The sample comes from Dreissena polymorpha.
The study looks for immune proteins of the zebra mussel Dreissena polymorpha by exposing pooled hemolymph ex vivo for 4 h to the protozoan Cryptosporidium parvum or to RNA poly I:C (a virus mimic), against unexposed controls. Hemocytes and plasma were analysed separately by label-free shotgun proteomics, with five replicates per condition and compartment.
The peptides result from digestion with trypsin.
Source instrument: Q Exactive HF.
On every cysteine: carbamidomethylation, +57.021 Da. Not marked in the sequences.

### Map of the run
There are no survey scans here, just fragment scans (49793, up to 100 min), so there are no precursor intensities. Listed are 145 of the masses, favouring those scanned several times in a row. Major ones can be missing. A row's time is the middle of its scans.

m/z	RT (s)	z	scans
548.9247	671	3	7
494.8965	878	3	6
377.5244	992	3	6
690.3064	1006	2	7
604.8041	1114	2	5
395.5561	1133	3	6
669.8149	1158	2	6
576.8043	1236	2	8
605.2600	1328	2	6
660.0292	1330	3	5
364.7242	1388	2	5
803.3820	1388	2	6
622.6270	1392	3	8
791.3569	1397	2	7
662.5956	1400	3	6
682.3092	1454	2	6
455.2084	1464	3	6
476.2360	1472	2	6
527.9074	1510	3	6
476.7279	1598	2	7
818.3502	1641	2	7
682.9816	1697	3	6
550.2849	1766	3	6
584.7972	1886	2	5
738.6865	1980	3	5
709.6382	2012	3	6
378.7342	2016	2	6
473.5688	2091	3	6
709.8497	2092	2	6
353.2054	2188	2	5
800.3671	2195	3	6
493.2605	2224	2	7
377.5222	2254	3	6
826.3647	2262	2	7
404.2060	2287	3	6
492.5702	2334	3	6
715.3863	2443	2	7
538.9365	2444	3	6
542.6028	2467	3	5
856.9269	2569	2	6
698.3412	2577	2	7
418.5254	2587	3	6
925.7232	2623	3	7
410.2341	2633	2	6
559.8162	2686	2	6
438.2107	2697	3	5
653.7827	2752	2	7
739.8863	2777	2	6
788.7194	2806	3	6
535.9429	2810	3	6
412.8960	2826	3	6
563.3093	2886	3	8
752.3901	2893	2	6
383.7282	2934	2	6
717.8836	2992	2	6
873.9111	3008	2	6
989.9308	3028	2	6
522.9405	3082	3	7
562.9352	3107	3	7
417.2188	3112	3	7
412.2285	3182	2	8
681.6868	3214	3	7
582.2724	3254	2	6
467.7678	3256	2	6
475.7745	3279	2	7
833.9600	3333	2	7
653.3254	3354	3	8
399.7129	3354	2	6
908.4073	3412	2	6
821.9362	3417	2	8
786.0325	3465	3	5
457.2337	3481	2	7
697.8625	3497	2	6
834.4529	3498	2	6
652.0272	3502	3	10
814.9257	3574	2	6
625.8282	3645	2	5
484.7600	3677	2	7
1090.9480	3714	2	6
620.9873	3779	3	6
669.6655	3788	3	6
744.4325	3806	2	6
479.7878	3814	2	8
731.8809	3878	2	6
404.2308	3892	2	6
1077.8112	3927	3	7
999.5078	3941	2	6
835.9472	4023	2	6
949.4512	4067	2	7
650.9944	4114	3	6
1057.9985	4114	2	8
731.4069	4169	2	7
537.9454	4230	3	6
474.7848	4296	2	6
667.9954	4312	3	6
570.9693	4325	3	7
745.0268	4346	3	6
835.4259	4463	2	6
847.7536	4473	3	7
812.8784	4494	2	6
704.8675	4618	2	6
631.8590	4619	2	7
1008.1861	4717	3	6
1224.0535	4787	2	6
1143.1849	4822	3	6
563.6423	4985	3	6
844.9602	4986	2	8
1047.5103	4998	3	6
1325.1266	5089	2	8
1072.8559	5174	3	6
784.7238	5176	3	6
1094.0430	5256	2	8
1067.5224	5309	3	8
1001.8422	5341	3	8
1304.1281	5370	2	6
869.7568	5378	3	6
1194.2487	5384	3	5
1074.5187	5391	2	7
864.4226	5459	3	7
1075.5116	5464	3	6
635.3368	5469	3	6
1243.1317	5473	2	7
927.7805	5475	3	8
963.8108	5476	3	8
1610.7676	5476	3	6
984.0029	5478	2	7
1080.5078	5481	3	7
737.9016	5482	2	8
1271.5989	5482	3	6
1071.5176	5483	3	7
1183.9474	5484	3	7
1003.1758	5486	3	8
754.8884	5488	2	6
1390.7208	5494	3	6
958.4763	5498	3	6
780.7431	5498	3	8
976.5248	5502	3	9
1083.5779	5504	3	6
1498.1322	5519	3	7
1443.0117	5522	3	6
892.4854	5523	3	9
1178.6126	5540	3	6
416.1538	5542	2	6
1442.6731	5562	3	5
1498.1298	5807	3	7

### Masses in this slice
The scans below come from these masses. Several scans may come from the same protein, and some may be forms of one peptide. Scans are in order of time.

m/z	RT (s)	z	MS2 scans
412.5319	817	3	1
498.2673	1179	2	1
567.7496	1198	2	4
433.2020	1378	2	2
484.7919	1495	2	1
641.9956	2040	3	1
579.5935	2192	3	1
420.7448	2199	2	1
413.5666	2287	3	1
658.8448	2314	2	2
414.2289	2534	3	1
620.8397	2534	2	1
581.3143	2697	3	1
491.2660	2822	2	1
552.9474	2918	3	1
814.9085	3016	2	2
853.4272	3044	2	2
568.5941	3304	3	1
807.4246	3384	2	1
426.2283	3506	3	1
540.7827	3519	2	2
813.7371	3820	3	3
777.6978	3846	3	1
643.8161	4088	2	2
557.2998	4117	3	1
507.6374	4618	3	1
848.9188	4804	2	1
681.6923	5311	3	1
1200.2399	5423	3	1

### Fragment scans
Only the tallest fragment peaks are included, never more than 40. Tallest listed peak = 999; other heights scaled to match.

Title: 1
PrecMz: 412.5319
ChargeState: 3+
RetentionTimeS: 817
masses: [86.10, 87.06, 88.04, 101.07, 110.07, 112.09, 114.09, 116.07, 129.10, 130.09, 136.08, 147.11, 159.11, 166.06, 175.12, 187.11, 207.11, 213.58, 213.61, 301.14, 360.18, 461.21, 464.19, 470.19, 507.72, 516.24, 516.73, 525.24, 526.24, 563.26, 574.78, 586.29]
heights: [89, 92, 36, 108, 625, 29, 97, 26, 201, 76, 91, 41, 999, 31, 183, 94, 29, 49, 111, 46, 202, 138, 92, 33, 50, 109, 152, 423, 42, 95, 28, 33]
Assignments: imm(D) (88.04); imm(Q) (101.07); imm(R-NH3) (112.09); a2 (159.11); y1 (175.12); b2 (187.11); y5++ (360.18); y7++ (461.21); y3 (464.19); y8-H2O++ (516.24); y8-NH3++ (516.73); y8++ (525.24); y4 (563.26); y9++ (574.78)
Best match: SVQSDRVCER, probability 99%
Source protein: Peptidase S1 domain-containing protein (DPMN_149688, A0A9D4FGA7)

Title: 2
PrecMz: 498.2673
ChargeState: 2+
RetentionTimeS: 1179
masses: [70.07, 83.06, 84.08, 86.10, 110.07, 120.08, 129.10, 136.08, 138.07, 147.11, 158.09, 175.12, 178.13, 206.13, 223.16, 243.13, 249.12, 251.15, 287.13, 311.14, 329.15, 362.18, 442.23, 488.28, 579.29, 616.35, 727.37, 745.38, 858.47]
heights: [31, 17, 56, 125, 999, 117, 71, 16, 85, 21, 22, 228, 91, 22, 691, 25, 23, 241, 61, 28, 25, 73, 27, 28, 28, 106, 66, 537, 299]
Assignments: imm(L/I) (86.10); imm(H) (110.07); y1-NH3 (158.09); y1 (175.12); a2 (223.16); IE internal (243.13); b2 (251.15); y2-NH3 (287.13); EQA-H2O internal (311.14); EQA internal (329.15); b3-H2O (362.18); IEQA internal (442.23); y4 (488.28); b5 (579.29); y5 (616.35); y6-H2O (727.37); y6 (745.38); y7 (858.47)
Best match: HIEQAIER, probability 99%
Source protein: Glutamine synthetase (DPMN_150788, A0A9D4J6N6)

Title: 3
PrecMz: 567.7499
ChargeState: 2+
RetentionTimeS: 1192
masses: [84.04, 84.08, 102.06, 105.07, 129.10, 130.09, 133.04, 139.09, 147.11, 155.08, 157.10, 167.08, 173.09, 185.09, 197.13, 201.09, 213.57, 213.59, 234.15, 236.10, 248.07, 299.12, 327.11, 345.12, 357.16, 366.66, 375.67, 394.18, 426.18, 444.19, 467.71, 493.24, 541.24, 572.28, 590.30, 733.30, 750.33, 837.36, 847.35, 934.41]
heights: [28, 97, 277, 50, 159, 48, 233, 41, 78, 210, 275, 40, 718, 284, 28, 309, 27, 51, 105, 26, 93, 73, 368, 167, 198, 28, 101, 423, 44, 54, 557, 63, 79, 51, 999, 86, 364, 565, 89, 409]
Assignments: imm(E-H2O) (84.04); imm(K-NH3) (84.08); imm(E) (102.06); y1-H2O (129.10); y1-NH3 (130.09); imm(C(cam)) (133.04); y1 (147.11); PS-CO internal (157.10); PS-H2O internal (167.08); a2 (173.09); PS internal (185.09); PV internal (197.13); b2 (201.09); y2 (234.15); SC internal (248.07); PSC-H2O internal (327.11); PSC internal (345.12); CPV internal (357.16); y6-H2O++ (366.66); y6++ (375.67); y3 (394.18); SCPV internal (444.19); y8++ (467.71); y4 (493.24); PSCPV internal (541.24); y5-H2O (572.28); y5 (590.30); y6-NH3 (733.30); y6 (750.33); y7 (837.36); y8 (934.41)
Best match: AEPSCPVCSK, probability 99%
Source protein: C1q domain-containing protein (DPMN_192645, A0A9D4B8K0)

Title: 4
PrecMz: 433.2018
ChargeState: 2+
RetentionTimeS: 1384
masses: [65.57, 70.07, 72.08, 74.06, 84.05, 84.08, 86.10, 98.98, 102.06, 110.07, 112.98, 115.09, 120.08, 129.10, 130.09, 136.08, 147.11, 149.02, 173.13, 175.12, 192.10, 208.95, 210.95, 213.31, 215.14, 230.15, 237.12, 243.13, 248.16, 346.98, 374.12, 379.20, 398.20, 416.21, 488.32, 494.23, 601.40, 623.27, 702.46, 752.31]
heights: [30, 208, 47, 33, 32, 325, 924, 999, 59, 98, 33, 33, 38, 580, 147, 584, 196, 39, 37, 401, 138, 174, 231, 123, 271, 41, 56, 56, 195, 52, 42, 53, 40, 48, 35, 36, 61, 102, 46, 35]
Assignments: imm(T) (74.06); imm(E-H2O) (84.05); imm(K-NH3) (84.08); imm(L/I) (86.10); imm(E) (102.06); y1-H2O (129.10); y1-NH3 (130.09); y1 (147.11); a2 (215.14); y2-H2O (230.15); b2 (243.13); y2 (248.16); EED internal (374.12); y3 (379.20); y4 (494.23); y5 (623.27); y6 (752.31)
Best match: LEEDMTK, probability 95%
Source protein: Protein disulfide-isomerase (DPMN_032325, A0A9D4M3R1)

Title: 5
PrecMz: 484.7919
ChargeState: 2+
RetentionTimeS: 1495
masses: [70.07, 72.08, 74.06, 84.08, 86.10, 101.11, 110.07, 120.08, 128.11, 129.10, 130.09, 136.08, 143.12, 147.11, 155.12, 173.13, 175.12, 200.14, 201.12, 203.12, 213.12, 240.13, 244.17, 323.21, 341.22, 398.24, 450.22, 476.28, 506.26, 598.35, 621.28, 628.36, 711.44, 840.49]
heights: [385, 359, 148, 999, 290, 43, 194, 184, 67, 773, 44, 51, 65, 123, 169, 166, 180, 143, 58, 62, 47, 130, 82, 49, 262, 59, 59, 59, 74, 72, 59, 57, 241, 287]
Assignments: imm(P) (70.07); imm(K-NH3) (84.08); imm(L/I) (86.10); a1 (101.11); y1-H2O (129.10); y1-NH3 (130.09); y1 (147.11); b2-H2O (240.13); y2 (244.17); y3-H2O (323.21); y3 (341.22); y4 (398.24); precursor-NH3++ (476.28); y6 (598.35); b6 (628.36); y7 (711.44); y8 (840.49)
Best match: KELLSGPPK, probability 99%
Source protein: Peptidase S1 domain-containing protein (DPMN_149688, A0A9D4FGA7)

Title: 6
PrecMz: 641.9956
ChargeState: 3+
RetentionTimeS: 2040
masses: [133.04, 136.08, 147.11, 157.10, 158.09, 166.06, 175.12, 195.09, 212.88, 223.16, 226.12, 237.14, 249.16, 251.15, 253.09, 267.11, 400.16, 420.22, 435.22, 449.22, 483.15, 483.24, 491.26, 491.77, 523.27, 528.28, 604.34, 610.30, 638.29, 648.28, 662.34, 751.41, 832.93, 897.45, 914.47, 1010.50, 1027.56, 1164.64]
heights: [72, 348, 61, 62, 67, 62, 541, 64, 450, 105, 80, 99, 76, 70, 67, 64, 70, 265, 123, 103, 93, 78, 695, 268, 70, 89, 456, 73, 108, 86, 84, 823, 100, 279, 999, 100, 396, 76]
Assignments: imm(Y) (136.08); y1-NH3 (158.09); y1 (175.12); HI-CO internal (223.16); HI internal (251.15); EH internal (267.11); y4 (420.22); b7++ (449.22); y5 (491.26); KQEH internal (523.27); y6 (604.34); y7 (751.41); y14++ (832.93); y8-NH3 (897.45); y8 (914.47); b8 (1010.50); y9 (1027.56); y10 (1164.64)
Best match: MKDKQEHIYFIAGTSR, probability 99%
Source protein: Histidine kinase/HSP90-like ATPase domain-containing protein (DPMN_005153, A0A9D4MS56)

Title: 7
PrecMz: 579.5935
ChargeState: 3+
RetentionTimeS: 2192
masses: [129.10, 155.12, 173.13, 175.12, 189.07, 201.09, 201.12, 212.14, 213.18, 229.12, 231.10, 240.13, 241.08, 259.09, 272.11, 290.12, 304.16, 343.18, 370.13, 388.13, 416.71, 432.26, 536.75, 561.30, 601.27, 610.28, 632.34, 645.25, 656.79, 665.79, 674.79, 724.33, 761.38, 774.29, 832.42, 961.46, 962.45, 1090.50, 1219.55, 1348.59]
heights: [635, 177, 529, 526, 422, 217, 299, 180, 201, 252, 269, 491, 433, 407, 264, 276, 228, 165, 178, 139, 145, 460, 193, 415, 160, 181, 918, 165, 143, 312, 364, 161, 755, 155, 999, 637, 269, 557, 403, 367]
Assignments: TV-CO internal (173.13); y1 (175.12); b2 (189.07); EA internal (201.09); TV internal (201.12); VE internal (229.12); EE-CO internal (231.10); EE-H2O internal (241.08); EE internal (259.09); b3-H2O (272.11); b3 (290.12); y2 (304.16); EEE-H2O internal (370.13); EEE internal (388.13); y7++ (416.71); y3 (432.26); y9-H2O++ (536.75); y4 (561.30); y10-H2O++ (601.27); y10++ (610.28); y5 (632.34); y11-H2O++ (665.79); y11++ (674.79); y12++ (724.33); y6 (761.38); y7 (832.42); y8 (961.46); y9 (1090.50); y10 (1219.55); y11 (1348.59)
Best match: MGTVEEEEAEAEKER, probability 99%
Source protein: Peptidase S1 domain-containing protein (DPMN_149688, A0A9D4FGA7)

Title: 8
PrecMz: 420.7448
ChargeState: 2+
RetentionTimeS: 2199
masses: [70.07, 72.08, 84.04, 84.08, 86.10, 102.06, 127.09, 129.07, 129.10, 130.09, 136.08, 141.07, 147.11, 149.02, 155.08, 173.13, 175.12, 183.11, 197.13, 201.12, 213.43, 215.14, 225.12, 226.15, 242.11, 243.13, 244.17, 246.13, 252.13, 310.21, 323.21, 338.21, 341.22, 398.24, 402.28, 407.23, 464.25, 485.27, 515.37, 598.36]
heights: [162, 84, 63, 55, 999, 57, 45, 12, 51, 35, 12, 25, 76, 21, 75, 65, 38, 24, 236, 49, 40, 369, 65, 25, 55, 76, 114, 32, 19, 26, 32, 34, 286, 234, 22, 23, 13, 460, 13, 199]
Relative to scan 5, this peptide measures about 128.09 Da lighter. The peaks in common include scan 5's y1, y2, y3, y4 and y6.
Assignments: imm(P) (70.07); imm(E-H2O) (84.04); imm(K-NH3) (84.08); imm(L/I) (86.10); a1 (102.06); GP-CO internal (127.09); y1-H2O (129.10); y1-NH3 (130.09); y1 (147.11); GP internal (155.08); LS-CO internal (173.13); LS-H2O internal (183.11); LS internal (201.12); a2 (215.14); b2-H2O (225.12); y2-H2O (226.15); SGP internal (242.11); b2 (243.13); y2 (244.17); GPP internal (252.13); y3-H2O (323.21); b3-H2O (338.21); y3 (341.22); y4 (398.24); y5 (485.27); y6 (598.36)
Best match: ELLSGPPK, probability 99%
Source protein: Peptidase S1 domain-containing protein (DPMN_149688, A0A9D4FGA7)

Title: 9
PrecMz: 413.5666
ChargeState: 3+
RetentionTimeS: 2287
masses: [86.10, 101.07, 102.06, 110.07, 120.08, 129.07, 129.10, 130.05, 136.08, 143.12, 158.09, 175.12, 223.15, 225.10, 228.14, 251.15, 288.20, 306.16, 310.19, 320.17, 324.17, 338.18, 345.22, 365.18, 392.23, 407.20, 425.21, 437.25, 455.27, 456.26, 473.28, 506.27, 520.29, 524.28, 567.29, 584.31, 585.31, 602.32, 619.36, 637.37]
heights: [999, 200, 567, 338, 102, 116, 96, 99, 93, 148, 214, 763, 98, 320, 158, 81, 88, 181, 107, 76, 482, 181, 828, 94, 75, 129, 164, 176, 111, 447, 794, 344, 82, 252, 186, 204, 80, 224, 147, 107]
Assignments: imm(L/I) (86.10); imm(Q) (101.07); imm(E) (102.06); imm(H) (110.07); y1-NH3 (158.09); y1 (175.12); HI-CO internal (223.15); SH internal (225.10); HI internal (251.15); y2 (288.20); b3-H2O (306.16); SHI-H2O internal (320.17); b3 (324.17); SHI internal (338.18); y3 (345.22); SHIS internal (425.21); b4 (437.25); y4-H2O (455.27); y4-NH3 (456.26); y4 (473.28); b5-H2O (506.27); b5 (524.28); y5-H2O (584.31); y5 (602.32); b6-H2O (619.36); b6 (637.37)
Best match: VSHISLEQGIR, probability 99%
Source protein: Galectin (DPMN_127219, A0A9D4H1M0)

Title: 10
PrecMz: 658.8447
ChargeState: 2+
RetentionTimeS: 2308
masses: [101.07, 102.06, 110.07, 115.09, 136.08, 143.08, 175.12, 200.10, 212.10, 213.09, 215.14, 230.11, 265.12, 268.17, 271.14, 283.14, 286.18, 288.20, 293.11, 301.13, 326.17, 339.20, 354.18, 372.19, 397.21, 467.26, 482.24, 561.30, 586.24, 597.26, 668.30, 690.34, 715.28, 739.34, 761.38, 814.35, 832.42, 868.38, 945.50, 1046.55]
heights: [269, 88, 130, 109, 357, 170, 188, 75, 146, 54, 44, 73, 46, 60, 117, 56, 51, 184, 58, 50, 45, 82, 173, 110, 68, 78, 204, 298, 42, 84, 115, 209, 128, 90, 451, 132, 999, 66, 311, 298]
Assignments: imm(Q) (101.07); imm(E) (102.06); a2 (115.09); b2 (143.08); y1 (175.12); AQ internal (200.10); QT-H2O internal (212.10); TL internal (215.14); QT internal (230.11); TLA-H2O internal (268.17); b3 (271.14); TLA internal (286.18); y2 (288.20); b4-H2O (354.18); b4 (372.19); b5-H2O (467.26); y5 (561.30); y6 (690.34); y7 (761.38); y8 (832.42); y9 (945.50); y10 (1046.55)
Best match: AAQTLAAEGSEIR, probability 99%
Source protein: Protein disulfide-isomerase (DPMN_032325, A0A9D4M3R1)

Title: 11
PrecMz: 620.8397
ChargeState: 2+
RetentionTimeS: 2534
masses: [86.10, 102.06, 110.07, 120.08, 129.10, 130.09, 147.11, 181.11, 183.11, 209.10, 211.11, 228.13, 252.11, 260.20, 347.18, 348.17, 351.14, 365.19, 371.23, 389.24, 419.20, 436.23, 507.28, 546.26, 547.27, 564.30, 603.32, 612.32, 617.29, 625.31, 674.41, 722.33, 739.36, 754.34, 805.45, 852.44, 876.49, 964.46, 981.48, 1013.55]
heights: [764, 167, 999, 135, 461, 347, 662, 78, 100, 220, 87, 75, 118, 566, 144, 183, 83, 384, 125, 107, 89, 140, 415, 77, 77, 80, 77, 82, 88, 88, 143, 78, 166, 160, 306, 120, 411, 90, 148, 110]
Assignments: imm(L/I) (86.10); imm(E) (102.06); imm(H) (110.07); y1-H2O (129.10); y1-NH3 (130.09); y1 (147.11); HA-CO internal (181.11); HA internal (209.10); b2-NH3 (211.11); b2 (228.13); NH internal (252.11); y2 (260.20); b3-H2O (347.18); b3-NH3 (348.17); b3 (365.19); y3-H2O (371.23); y3 (389.24); b4-NH3 (419.20); b4 (436.23); y9++ (507.28); y10++ (564.30); precursor-NH3++ (612.32); y6 (674.41); b7-NH3 (722.33); b7 (739.36); y7 (805.45); b8 (852.44); y8 (876.49); b9-NH3 (964.46); b9 (981.48); y9 (1013.55)
Best match: LNHAMTALEIK, probability 99%
Source protein: C1q domain-containing protein (DPMN_192645, A0A9D4B8K0)

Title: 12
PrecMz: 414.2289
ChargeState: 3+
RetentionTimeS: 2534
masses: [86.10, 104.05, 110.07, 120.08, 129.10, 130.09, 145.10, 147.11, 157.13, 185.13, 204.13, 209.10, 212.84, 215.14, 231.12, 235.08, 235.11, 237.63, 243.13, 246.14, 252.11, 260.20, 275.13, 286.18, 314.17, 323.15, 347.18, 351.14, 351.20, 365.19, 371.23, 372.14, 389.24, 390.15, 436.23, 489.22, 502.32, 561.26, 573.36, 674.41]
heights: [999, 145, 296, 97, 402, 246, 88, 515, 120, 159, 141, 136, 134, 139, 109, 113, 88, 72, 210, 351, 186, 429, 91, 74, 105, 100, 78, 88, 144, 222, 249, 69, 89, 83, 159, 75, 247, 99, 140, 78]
Same neutral mass as scan 11, in a different charge state and at about the same time. Shared peaks include scan 11's b3, b4, y1, y2, y3 and y6.
Assignments: imm(L/I) (86.10); imm(M) (104.05); imm(H) (110.07); y1-H2O (129.10); y1-NH3 (130.09); y1 (147.11); AL-CO internal (157.13); AL internal (185.13); HA internal (209.10); LE-CO internal (215.14); LE internal (243.13); NH internal (252.11); y2 (260.20); TAL internal (286.18); ALE internal (314.17); NHA internal (323.15); b3-H2O (347.18); b3 (365.19); y3-H2O (371.23); y3 (389.24); b4 (436.23); y4 (502.32); y5 (573.36); y6 (674.41)
Best match: LNHAMTALEIK, probability 99%
Source protein: C1q domain-containing protein (DPMN_192645, A0A9D4B8K0)

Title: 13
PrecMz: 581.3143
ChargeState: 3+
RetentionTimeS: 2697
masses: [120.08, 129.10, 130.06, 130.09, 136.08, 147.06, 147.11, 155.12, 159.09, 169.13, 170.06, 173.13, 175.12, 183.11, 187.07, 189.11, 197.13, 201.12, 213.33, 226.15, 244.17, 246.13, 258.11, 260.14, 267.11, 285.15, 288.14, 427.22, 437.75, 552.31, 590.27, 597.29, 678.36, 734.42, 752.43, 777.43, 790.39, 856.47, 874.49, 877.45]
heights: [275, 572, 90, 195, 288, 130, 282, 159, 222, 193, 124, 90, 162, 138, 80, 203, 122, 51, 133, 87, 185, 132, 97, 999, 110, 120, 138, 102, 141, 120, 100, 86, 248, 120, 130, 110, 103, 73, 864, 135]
Assignments: y1-H2O (129.10); y1-NH3 (130.09); y1 (147.11); b6 (552.31); y5 (590.27); b8-H2O (734.42); b8 (752.43); y7 (790.39)
Best match: KTGPPAVTLSTVEEANK, probability 90%
Source protein: Protein disulfide-isomerase (DPMN_032325, A0A9D4M3R1)

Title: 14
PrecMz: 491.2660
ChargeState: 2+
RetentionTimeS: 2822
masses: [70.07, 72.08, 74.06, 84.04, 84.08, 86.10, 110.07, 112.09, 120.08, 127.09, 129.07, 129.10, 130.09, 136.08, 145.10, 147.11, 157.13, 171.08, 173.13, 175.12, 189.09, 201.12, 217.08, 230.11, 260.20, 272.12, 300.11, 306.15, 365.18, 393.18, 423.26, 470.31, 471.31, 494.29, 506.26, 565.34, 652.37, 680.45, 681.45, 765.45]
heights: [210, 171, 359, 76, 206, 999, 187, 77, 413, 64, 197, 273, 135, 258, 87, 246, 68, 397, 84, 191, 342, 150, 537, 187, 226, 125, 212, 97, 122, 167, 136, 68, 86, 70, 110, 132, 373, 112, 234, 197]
Assignments: a1 (74.06); imm(K-NH3) (84.08); imm(L/I) (86.10); y1-H2O (129.10); y1-NH3 (130.09); imm(Y) (136.08); y1 (147.11); LS-CO internal (173.13); a2 (189.09); LS internal (201.12); b2 (217.08); SAA internal (230.11); y2 (260.20); AAY internal (306.15); SAAY internal (393.18); y3 (423.26); y4 (494.29); y6 (652.37); y7 (765.45)
Best match: TDLSAAYIK, probability 99%
Source protein: Protein disulfide-isomerase (DPMN_032325, A0A9D4M3R1)

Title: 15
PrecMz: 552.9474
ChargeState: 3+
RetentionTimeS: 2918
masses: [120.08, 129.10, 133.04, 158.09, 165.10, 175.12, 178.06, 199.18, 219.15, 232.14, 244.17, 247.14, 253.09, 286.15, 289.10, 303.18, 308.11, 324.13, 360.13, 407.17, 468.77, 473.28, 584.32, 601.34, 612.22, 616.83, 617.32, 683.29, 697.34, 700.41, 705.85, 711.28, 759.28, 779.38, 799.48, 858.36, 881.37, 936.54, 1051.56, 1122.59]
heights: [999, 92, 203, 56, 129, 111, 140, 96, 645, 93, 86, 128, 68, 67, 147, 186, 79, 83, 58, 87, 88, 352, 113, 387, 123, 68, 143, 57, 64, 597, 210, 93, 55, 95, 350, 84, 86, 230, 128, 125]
Assignments: imm(F) (120.08); imm(C(cam)) (133.04); y1-NH3 (158.09); y1 (175.12); a2 (219.15); y2 (232.14); b2 (247.14); DH internal (253.09); y3-NH3 (286.15); CQ internal (289.10); y3 (303.18); FC internal (308.11); ADH internal (324.13); CQA internal (360.13); b3 (407.17); y9++ (468.77); y5 (473.28); y6-NH3 (584.32); y6 (601.34); y12-H2O++ (616.83); y12-NH3++ (617.32); y13-NH3++ (697.34); y7 (700.41); y13++ (705.85); y14++ (779.38); y8 (799.48); b7 (858.36); y9 (936.54); y10 (1051.56); y11 (1122.59)
Best match: VFCQADHVVQGIAGR, probability 75%

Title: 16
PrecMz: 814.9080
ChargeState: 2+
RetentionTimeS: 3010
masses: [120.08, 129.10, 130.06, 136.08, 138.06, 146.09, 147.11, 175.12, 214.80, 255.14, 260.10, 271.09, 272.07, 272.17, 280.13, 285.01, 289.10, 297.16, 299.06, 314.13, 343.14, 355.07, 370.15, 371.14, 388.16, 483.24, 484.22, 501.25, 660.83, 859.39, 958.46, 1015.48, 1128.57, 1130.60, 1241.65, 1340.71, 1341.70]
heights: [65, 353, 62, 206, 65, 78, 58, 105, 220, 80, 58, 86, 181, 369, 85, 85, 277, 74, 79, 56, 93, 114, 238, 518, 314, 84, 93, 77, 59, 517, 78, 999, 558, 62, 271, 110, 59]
Assignments: y1 (175.12); y2-NH3 (255.14); b2-H2O (271.09); b2-NH3 (272.07); y2 (272.17); b2 (289.10); b3-H2O (370.15); b3-NH3 (371.14); b3 (388.16); b4-H2O (483.24); b4-NH3 (484.22); b4 (501.25); y8 (859.39); y9 (958.46); y10 (1015.48); y11 (1128.57); y12 (1241.65); y13 (1340.71)
Best match: QCVIIGVGGEQSEPR, probability 99%
Source protein: Profilin (DPMN_138957, A0A9D4G4V5)

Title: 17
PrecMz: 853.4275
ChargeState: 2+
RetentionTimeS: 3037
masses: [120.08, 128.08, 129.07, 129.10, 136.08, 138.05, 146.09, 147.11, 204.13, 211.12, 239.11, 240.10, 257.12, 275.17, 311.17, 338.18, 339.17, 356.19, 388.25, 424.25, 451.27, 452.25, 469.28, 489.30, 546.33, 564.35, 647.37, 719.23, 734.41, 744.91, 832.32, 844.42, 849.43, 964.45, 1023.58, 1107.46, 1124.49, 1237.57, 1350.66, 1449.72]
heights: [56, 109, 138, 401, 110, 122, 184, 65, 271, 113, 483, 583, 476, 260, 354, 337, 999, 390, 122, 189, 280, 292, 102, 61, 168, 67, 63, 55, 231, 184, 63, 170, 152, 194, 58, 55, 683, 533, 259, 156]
Assignments: AG internal (129.07); y1-H2O (129.10); y1 (147.11); y2 (204.13); b2-H2O (239.11); b2-NH3 (240.10); b2 (257.12); y3 (275.17); b3-H2O (338.18); b3-NH3 (339.17); b3 (356.19); y4 (388.25); b4-H2O (451.27); b4-NH3 (452.25); b4 (469.28); y5 (489.30); y6 (546.33); b5-H2O (564.35); y7 (647.37); y8 (734.41); precursor-H2O++ (844.42); y9 (849.43); y11-NH3 (1107.46); y11 (1124.49); y12 (1237.57); y13 (1350.66); y14 (1449.72)
Best match: QQVIICDDSTGTLAGK, probability 99%
Source protein: Profilin (DPMN_138957, A0A9D4G4V5)

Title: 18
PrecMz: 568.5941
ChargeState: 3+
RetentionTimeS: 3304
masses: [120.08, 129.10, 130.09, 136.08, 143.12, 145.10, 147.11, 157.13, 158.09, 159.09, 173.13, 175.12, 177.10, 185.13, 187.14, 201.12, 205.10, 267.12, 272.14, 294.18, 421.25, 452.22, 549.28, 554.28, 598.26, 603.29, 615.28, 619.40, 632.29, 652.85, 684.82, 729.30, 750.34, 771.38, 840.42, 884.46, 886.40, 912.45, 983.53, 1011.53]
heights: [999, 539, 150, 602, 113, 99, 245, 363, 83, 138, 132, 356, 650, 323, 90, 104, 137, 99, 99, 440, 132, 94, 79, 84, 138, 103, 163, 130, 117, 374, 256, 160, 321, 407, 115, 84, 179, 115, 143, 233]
Assignments: imm(F) (120.08); imm(Y) (136.08); y1-NH3 (158.09); y1 (175.12); a2 (177.10); b2 (205.10); y2-NH3 (272.14); y3 (452.22); y4-NH3 (598.26); y9++ (603.29); y4 (615.28); y10++ (684.82); y11++ (750.34); y6 (771.38); y7 (886.40)
Best match: GFMYYRN[Deamidated]GVYYNR, probability 98%
Source protein: Peptidase C1A papain C-terminal domain-containing protein (DPMN_152317, A0A9D4FH91)

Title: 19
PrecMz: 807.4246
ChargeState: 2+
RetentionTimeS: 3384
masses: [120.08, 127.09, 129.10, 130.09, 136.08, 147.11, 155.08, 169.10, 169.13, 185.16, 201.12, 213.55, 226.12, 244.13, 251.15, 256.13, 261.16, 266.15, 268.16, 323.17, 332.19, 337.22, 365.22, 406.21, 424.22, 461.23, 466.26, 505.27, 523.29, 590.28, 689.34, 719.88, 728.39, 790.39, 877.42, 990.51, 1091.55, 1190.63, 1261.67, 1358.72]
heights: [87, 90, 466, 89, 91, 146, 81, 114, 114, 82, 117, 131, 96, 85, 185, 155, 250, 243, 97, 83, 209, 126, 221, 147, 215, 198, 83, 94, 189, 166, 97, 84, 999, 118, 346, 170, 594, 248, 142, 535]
Compared with scan 13, this peptide measures about 128.09 Da lighter. The peaks in common include that scan's y1, y5 and y7. Moved by the same mass: that scan's b6 to 424.22 (b5 here).
Assignments: GP-CO internal (127.09); y1-H2O (129.10); y1-NH3 (130.09); y1 (147.11); GP internal (155.08); PA internal (169.10); VT internal (201.12); y2-NH3 (244.13); b3 (256.13); y2 (261.16); PPA internal (266.15); PAV internal (268.16); GPPA internal (323.17); y3 (332.19); PPAV internal (365.22); b5-H2O (406.21); b5 (424.22); y4 (461.23); PPAVT internal (466.26); b6-H2O (505.27); b6 (523.29); y5 (590.28); y6 (689.34); y14-NH3++ (719.88); y14++ (728.39); y7 (790.39); y8 (877.42); y9 (990.51); y10 (1091.55); y11 (1190.63); y12 (1261.67); y13 (1358.72)
Best match: TGPPAVTLSTVEEANK, probability 99%
Source protein: Protein disulfide-isomerase (DPMN_032325, A0A9D4M3R1)

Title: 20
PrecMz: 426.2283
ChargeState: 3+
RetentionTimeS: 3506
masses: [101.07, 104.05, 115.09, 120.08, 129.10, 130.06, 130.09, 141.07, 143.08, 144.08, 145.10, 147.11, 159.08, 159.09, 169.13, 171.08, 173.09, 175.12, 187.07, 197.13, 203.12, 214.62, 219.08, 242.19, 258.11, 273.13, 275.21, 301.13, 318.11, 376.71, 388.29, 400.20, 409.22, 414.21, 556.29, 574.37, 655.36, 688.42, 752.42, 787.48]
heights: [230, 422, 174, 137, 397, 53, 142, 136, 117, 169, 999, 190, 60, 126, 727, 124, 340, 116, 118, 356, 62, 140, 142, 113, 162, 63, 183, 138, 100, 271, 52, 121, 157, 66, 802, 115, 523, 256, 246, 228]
Assignments: imm(M) (104.05); y1-H2O (129.10); y1-NH3 (130.09); a2 (145.10); y1 (147.11); imm(W) (159.09); b2 (173.09); AAD internal (258.11); y2 (275.21); ADM internal (318.11); y3 (388.29); VNW internal (400.20); NWL internal (414.21); y4 (574.37); y5 (688.42); y6 (787.48)
Best match: TAADMVNWLKK, probability 99%
Source protein: Protein disulfide-isomerase (DPMN_032325, A0A9D4M3R1)

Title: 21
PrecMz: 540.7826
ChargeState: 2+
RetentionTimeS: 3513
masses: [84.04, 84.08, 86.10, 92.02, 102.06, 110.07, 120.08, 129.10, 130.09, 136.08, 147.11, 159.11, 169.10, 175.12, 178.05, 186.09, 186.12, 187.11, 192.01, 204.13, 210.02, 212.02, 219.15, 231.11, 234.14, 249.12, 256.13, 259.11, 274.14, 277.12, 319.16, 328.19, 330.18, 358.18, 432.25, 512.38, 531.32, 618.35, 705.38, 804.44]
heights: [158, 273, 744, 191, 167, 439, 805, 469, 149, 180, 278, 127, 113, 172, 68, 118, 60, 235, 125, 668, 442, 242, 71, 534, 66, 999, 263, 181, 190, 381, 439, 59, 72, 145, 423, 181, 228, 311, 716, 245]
Assignments: imm(E-H2O) (84.04); imm(K-NH3) (84.08); imm(L/I) (86.10); a1 (102.06); imm(F) (120.08); y1-H2O (129.10); y1-NH3 (130.09); y1 (147.11); y2-H2O (186.12); y2-NH3 (187.11); y2 (204.13); a2 (249.12); VSS-H2O internal (256.13); b2-H2O (259.11); VSS internal (274.14); b2 (277.12); y3 (319.16); VLD internal (328.19); b3-H2O (358.18); y4 (432.25); y5 (531.32); y6 (618.35); y7 (705.38); y8 (804.44)
Best match: EFVSSVLDGK, probability 99%
Source protein: Protein disulfide-isomerase (DPMN_032325, A0A9D4M3R1)

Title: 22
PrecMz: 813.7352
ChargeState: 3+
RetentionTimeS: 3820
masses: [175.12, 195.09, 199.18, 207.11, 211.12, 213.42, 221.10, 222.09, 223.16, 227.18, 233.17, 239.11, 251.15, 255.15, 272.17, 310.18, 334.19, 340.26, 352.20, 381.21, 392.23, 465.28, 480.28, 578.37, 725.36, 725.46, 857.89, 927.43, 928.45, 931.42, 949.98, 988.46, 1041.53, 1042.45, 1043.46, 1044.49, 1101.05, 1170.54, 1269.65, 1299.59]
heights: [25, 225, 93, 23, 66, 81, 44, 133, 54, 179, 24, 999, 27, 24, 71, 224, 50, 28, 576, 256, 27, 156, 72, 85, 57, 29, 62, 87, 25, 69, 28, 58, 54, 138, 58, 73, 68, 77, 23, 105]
Assignments: IL-CO internal (199.18); a2 (211.12); b2-H2O (221.10); HI-CO internal (223.16); IL internal (227.18); b2 (239.11); HI internal (251.15); y2 (310.18); b3-H2O (334.19); ILL internal (340.26); b3 (352.20); y3 (381.21); b4 (465.28); y4 (480.28); b5 (578.37); y6 (725.36); y15++ (857.89); y8 (927.43); y16++ (931.42); b9 (1041.53); y9 (1042.45); y18++ (1044.49); y19++ (1101.05); y10 (1170.54); b11 (1269.65); y11 (1299.59)
Best match: THILLFSDNVEKDSDNMVAYK, probability 99%
Source protein: Protein disulfide-isomerase (DPMN_032325, A0A9D4M3R1)

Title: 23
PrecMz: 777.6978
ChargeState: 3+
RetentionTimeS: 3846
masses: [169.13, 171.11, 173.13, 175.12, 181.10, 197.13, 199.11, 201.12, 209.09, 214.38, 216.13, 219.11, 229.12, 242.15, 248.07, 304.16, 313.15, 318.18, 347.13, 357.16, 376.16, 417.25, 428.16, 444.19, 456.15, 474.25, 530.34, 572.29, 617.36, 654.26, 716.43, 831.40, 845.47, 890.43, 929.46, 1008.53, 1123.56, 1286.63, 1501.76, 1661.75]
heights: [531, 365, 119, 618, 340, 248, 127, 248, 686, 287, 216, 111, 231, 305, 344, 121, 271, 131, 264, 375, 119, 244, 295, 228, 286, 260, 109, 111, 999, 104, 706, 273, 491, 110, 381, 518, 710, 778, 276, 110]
Assignments: PV-CO internal (169.13); SL-CO internal (173.13); y1 (175.12); PV internal (197.13); a2 (199.11); SL internal (201.12); b2-H2O (209.09); SK internal (216.13); EV internal (229.12); SC internal (248.07); y2 (304.16); CPV internal (357.16); CSK internal (376.16); y3 (417.25); SCPV internal (444.19); b4-H2O (456.15); y4 (530.34); PVCSK internal (572.29); y5 (617.36); y6 (716.43); y13++ (831.40); y7 (845.47); y15++ (929.46); y8 (1008.53); y9 (1123.56); y10 (1286.63); y12 (1501.76)
Best match: EPSCPVCSKYDYEVSLLER, probability 90%
Source protein: C1q domain-containing protein (DPMN_192645, A0A9D4B8K0)

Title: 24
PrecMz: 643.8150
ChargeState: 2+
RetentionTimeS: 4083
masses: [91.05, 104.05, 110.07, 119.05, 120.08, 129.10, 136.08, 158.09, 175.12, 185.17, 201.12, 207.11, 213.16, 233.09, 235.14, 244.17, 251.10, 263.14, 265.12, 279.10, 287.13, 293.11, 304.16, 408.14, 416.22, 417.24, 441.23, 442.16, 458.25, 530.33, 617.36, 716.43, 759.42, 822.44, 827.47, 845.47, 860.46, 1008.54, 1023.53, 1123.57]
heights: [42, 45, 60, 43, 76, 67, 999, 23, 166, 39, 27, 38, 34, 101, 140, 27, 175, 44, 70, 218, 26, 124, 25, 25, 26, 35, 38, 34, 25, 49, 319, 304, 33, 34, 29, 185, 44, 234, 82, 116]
Relative to scan 23, this peptide measures about 1044.46 Da lighter. Recurring here: scan 23's y2, y3, y4, y5, y6, y7, y8 and y9.
Assignments: imm(Y) (136.08); y1-NH3 (158.09); y1 (175.12); SL internal (201.12); a2 (251.10); YE-CO internal (265.12); b2 (279.10); y2-NH3 (287.13); YE internal (293.11); y2 (304.16); DYE internal (408.14); y3 (417.24); b3 (442.16); y4 (530.33); y5 (617.36); y6 (716.43); y7-H2O (827.47); y7 (845.47); y8 (1008.54); y9 (1123.57)
Best match: YDYEVSLLER, probability 99%
Source protein: C1q domain-containing protein (DPMN_192645, A0A9D4B8K0)

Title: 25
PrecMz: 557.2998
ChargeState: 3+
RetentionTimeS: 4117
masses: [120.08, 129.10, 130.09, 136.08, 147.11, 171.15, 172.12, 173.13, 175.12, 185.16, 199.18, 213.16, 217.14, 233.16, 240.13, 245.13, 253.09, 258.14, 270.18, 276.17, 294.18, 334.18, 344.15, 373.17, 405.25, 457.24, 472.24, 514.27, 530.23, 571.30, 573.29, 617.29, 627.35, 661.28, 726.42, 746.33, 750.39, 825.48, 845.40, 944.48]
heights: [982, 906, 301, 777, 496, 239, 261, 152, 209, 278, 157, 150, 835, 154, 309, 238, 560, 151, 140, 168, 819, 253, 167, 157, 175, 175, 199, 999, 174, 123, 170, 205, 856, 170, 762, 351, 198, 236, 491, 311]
Assignments: imm(F) (120.08); y1-H2O (129.10); y1-NH3 (130.09); imm(Y) (136.08); y1 (147.11); VI-CO internal (185.16); VI internal (213.16); a2 (217.14); EK-H2O internal (240.13); b2 (245.13); EK internal (258.14); VIG internal (270.18); y2-H2O (276.17); y2 (294.18); IGY internal (334.18); DEV internal (344.15); EKD internal (373.17); y3 (457.24); KDEV internal (472.24); y4 (514.27); b5 (617.29); y5 (627.35); y6 (726.42); b6 (746.33); y7 (825.48); b7 (845.40); b8 (944.48)
Best match: MIEKDEVVVIGYFK, probability 99%
Source protein: Protein disulfide-isomerase (DPMN_032325, A0A9D4M3R1)

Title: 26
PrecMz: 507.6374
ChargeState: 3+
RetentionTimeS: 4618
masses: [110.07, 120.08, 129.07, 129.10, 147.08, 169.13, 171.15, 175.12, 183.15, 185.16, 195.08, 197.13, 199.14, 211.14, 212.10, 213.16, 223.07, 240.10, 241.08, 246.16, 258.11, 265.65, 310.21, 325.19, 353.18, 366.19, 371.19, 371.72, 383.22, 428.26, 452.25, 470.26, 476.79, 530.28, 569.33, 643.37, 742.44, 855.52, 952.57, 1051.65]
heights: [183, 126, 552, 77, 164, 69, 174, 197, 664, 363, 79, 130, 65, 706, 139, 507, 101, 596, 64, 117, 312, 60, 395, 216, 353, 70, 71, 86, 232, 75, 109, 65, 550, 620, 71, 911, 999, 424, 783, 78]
Assignments: imm(H) (110.07); imm(F) (120.08); VP-CO internal (169.13); VV-CO internal (171.15); y1 (175.12); PL-CO internal (183.15); IV-CO internal (185.16); VP internal (197.13); VV internal (199.14); PL internal (211.14); IV internal (213.16); b2-H2O (240.10); b2-NH3 (241.08); y2 (246.16); b2 (258.11); y4++ (265.65); VPL internal (310.21); b3-H2O (353.18); y3-NH3 (366.19); b3 (371.19); y6++ (371.72); y3 (383.22); y7++ (428.26); b4-H2O (452.25); b4 (470.26); y8++ (476.79); y4 (530.28); b5 (569.33); y5 (643.37); y6 (742.44); y7 (855.52); y8 (952.57); y9 (1051.65)
Best match: EQIVVPLVIFHAR, probability 99%
Source protein: C1q domain-containing protein (DPMN_192645, A0A9D4B8K0)

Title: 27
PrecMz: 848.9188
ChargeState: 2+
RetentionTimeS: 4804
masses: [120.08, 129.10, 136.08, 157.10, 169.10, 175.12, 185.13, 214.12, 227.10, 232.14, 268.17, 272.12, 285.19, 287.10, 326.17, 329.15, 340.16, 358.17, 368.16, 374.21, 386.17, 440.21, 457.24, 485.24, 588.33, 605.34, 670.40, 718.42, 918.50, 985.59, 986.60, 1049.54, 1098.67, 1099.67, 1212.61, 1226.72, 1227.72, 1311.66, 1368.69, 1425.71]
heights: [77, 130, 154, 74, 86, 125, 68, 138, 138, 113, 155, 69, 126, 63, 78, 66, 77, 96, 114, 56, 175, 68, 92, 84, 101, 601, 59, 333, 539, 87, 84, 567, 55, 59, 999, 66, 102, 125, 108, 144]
Assignments: VG-CO internal (129.10); imm(Y) (136.08); VG internal (157.10); y1 (175.12); VGG internal (214.12); y2 (232.14); b3 (272.12); b4 (329.15); a5 (358.17); b5-H2O (368.16); LPY internal (374.21); b5 (386.17); a6 (457.24); b6 (485.24); y5 (605.34); y6 (718.42); y8 (918.50); y9 (1049.54); y10 (1212.61); y11 (1311.66); y12 (1368.69); y13 (1425.71)
Best match: GDVGGVYMAELPYLGR, probability 99%
Source protein: Peptidase S1 domain-containing protein (DPMN_149688, A0A9D4FGA7)

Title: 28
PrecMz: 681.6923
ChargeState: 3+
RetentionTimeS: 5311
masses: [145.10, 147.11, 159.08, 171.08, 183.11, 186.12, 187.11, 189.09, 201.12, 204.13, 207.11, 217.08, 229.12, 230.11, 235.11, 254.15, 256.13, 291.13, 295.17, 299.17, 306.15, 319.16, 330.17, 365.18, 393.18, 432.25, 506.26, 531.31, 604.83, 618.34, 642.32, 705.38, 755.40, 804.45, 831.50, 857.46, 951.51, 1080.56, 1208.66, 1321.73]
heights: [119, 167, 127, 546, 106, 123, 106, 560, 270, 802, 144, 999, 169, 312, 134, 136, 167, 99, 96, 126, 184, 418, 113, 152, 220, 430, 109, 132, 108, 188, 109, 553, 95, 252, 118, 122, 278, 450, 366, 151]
Against scan 21, this peptide measures about 962.50 Da heavier. Recurring here: scan 21's y1, y2, y3, y4, y5, y6, y7 and y8.
Assignments: y1 (147.11); SA internal (159.08); LS-H2O internal (183.11); y2-H2O (186.12); y2-NH3 (187.11); a2 (189.09); LS internal (201.12); y2 (204.13); AY-CO internal (207.11); b2 (217.08); DL internal (229.12); SAA internal (230.11); AY internal (235.11); AAY internal (306.15); y3 (319.16); b3 (330.17); SAAY internal (393.18); y4 (432.25); y5 (531.31); y11++ (604.83); y6 (618.34); y7 (705.38); y8 (804.45); y16++ (857.46); y9 (951.51); y10 (1080.56); y11 (1208.66); y12 (1321.73)
Best match: TDLSAAYIKEFVSSVLDGK, probability 99%
Source protein: Protein disulfide-isomerase (DPMN_032325, A0A9D4M3R1)

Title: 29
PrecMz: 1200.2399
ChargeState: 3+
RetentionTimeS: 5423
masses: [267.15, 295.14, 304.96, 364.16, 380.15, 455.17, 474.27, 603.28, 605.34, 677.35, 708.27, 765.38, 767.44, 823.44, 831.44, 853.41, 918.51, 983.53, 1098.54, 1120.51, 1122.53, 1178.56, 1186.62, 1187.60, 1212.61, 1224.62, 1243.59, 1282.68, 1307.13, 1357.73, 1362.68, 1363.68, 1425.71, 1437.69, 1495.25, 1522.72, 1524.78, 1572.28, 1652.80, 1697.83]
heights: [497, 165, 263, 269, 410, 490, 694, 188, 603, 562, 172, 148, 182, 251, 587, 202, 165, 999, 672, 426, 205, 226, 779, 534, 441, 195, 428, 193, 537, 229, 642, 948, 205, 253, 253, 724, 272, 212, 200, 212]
Assignments: a2 (267.15); b2 (295.14); b3 (455.17); y5 (605.34); b6-NH3 (708.27); y8 (918.51); y21++ (1178.56); y10 (1212.61); y23++ (1307.13); y24++ (1363.68); y13 (1425.71); y27++ (1522.72); y14 (1524.78); y28++ (1572.28)
Best match: FFCVGNFIQEIETCRGDVGGVYMAELPYLGR picked at isotope +1, probability 90%
Source protein: Peptidase S1 domain-containing protein (DPMN_149688, A0A9D4FGA7)

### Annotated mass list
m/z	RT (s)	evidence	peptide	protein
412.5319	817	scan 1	SVQSDRVCER	Peptidase S1 domain-containing protein (A0A9D4FGA7)
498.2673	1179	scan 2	HIEQAIER	Glutamine synthetase (A0A9D4J6N6)
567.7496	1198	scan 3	AEPSCPVCSK	C1q domain-containing protein (A0A9D4B8K0)
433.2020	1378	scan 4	LEEDMTK	Protein disulfide-isomerase (A0A9D4M3R1)
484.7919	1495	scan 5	KELLSGPPK	Peptidase S1 domain-containing protein (A0A9D4FGA7)
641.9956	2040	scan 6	MKDKQEHIYFIAGTSR	Histidine kinase/HSP90-like ATPase domain-containing protein (A0A9D4MS56)
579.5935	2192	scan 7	MGTVEEEEAEAEKER	Peptidase S1 domain-containing protein (A0A9D4FGA7)
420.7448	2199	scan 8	ELLSGPPK	Peptidase S1 domain-containing protein (A0A9D4FGA7)
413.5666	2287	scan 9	VSHISLEQGIR	Galectin (A0A9D4H1M0)
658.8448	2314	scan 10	AAQTLAAEGSEIR	Protein disulfide-isomerase (A0A9D4M3R1)
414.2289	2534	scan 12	LNHAMTALEIK	C1q domain-containing protein (A0A9D4B8K0)
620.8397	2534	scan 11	LNHAMTALEIK	C1q domain-containing protein (A0A9D4B8K0)
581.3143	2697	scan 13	KTGPPAVTLSTVEEANK	Protein disulfide-isomerase (A0A9D4M3R1)
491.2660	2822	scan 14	TDLSAAYIK	Protein disulfide-isomerase (A0A9D4M3R1)
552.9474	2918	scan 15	VFCQADHVVQGIAGR (uncertain)	-
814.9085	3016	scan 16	QCVIIGVGGEQSEPR	Profilin (A0A9D4G4V5)
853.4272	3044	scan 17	QQVIICDDSTGTLAGK	Profilin (A0A9D4G4V5)
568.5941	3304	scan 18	GFMYYRN[Deamidated]GVYYNR	Peptidase C1A papain C-terminal domain-containing protein (A0A9D4FH91)
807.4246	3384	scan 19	TGPPAVTLSTVEEANK	Protein disulfide-isomerase (A0A9D4M3R1)
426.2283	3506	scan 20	TAADMVNWLKK	Protein disulfide-isomerase (A0A9D4M3R1)
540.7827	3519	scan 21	EFVSSVLDGK	Protein disulfide-isomerase (A0A9D4M3R1)
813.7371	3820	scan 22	THILLFSDNVEKDSDNMVAYK	Protein disulfide-isomerase (A0A9D4M3R1)
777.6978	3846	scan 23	EPSCPVCSKYDYEVSLLER	C1q domain-containing protein (A0A9D4B8K0)
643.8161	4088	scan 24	YDYEVSLLER	C1q domain-containing protein (A0A9D4B8K0)
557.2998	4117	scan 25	MIEKDEVVVIGYFK	Protein disulfide-isomerase (A0A9D4M3R1)
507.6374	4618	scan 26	EQIVVPLVIFHAR	C1q domain-containing protein (A0A9D4B8K0)
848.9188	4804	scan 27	GDVGGVYMAELPYLGR	Peptidase S1 domain-containing protein (A0A9D4FGA7)
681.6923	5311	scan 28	TDLSAAYIKEFVSSVLDGK	Protein disulfide-isomerase (A0A9D4M3R1)
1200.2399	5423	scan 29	FFCVGNFIQEIETCRGDVGGVYMAELPYLGR picked at isotope +1	Peptidase S1 domain-containing protein (A0A9D4FGA7)

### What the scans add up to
- Scans 1, 5, 7, 8, 27 and 29: 6 peptides of Peptidase S1 domain-containing protein (DPMN_149688, A0A9D4FGA7). These scans cover residues 153-161, 365-374, 384-414 and 458-472 of its 513 residues.
- Scans 3, 11, 12, 23, 24 and 26: 5 peptides of C1q domain-containing protein (DPMN_192645, A0A9D4B8K0). These scans cover residues 17-36, 72-82 and 128-140 of its 264 residues.
- Scans 4, 10, 13, 14, 19, 20, 21, 22, 25 and 28: 10 peptides of Protein disulfide-isomerase (DPMN_032325, A0A9D4M3R1). These scans cover residues 66-78, 118-159, 252-272, 316-322 and 328-346 of its 505 residues.
- Scans 16 and 17: 2 peptides of Profilin (DPMN_138957, A0A9D4G4V5). These scans cover residues 69-84 and 98-112 of its 130 residues.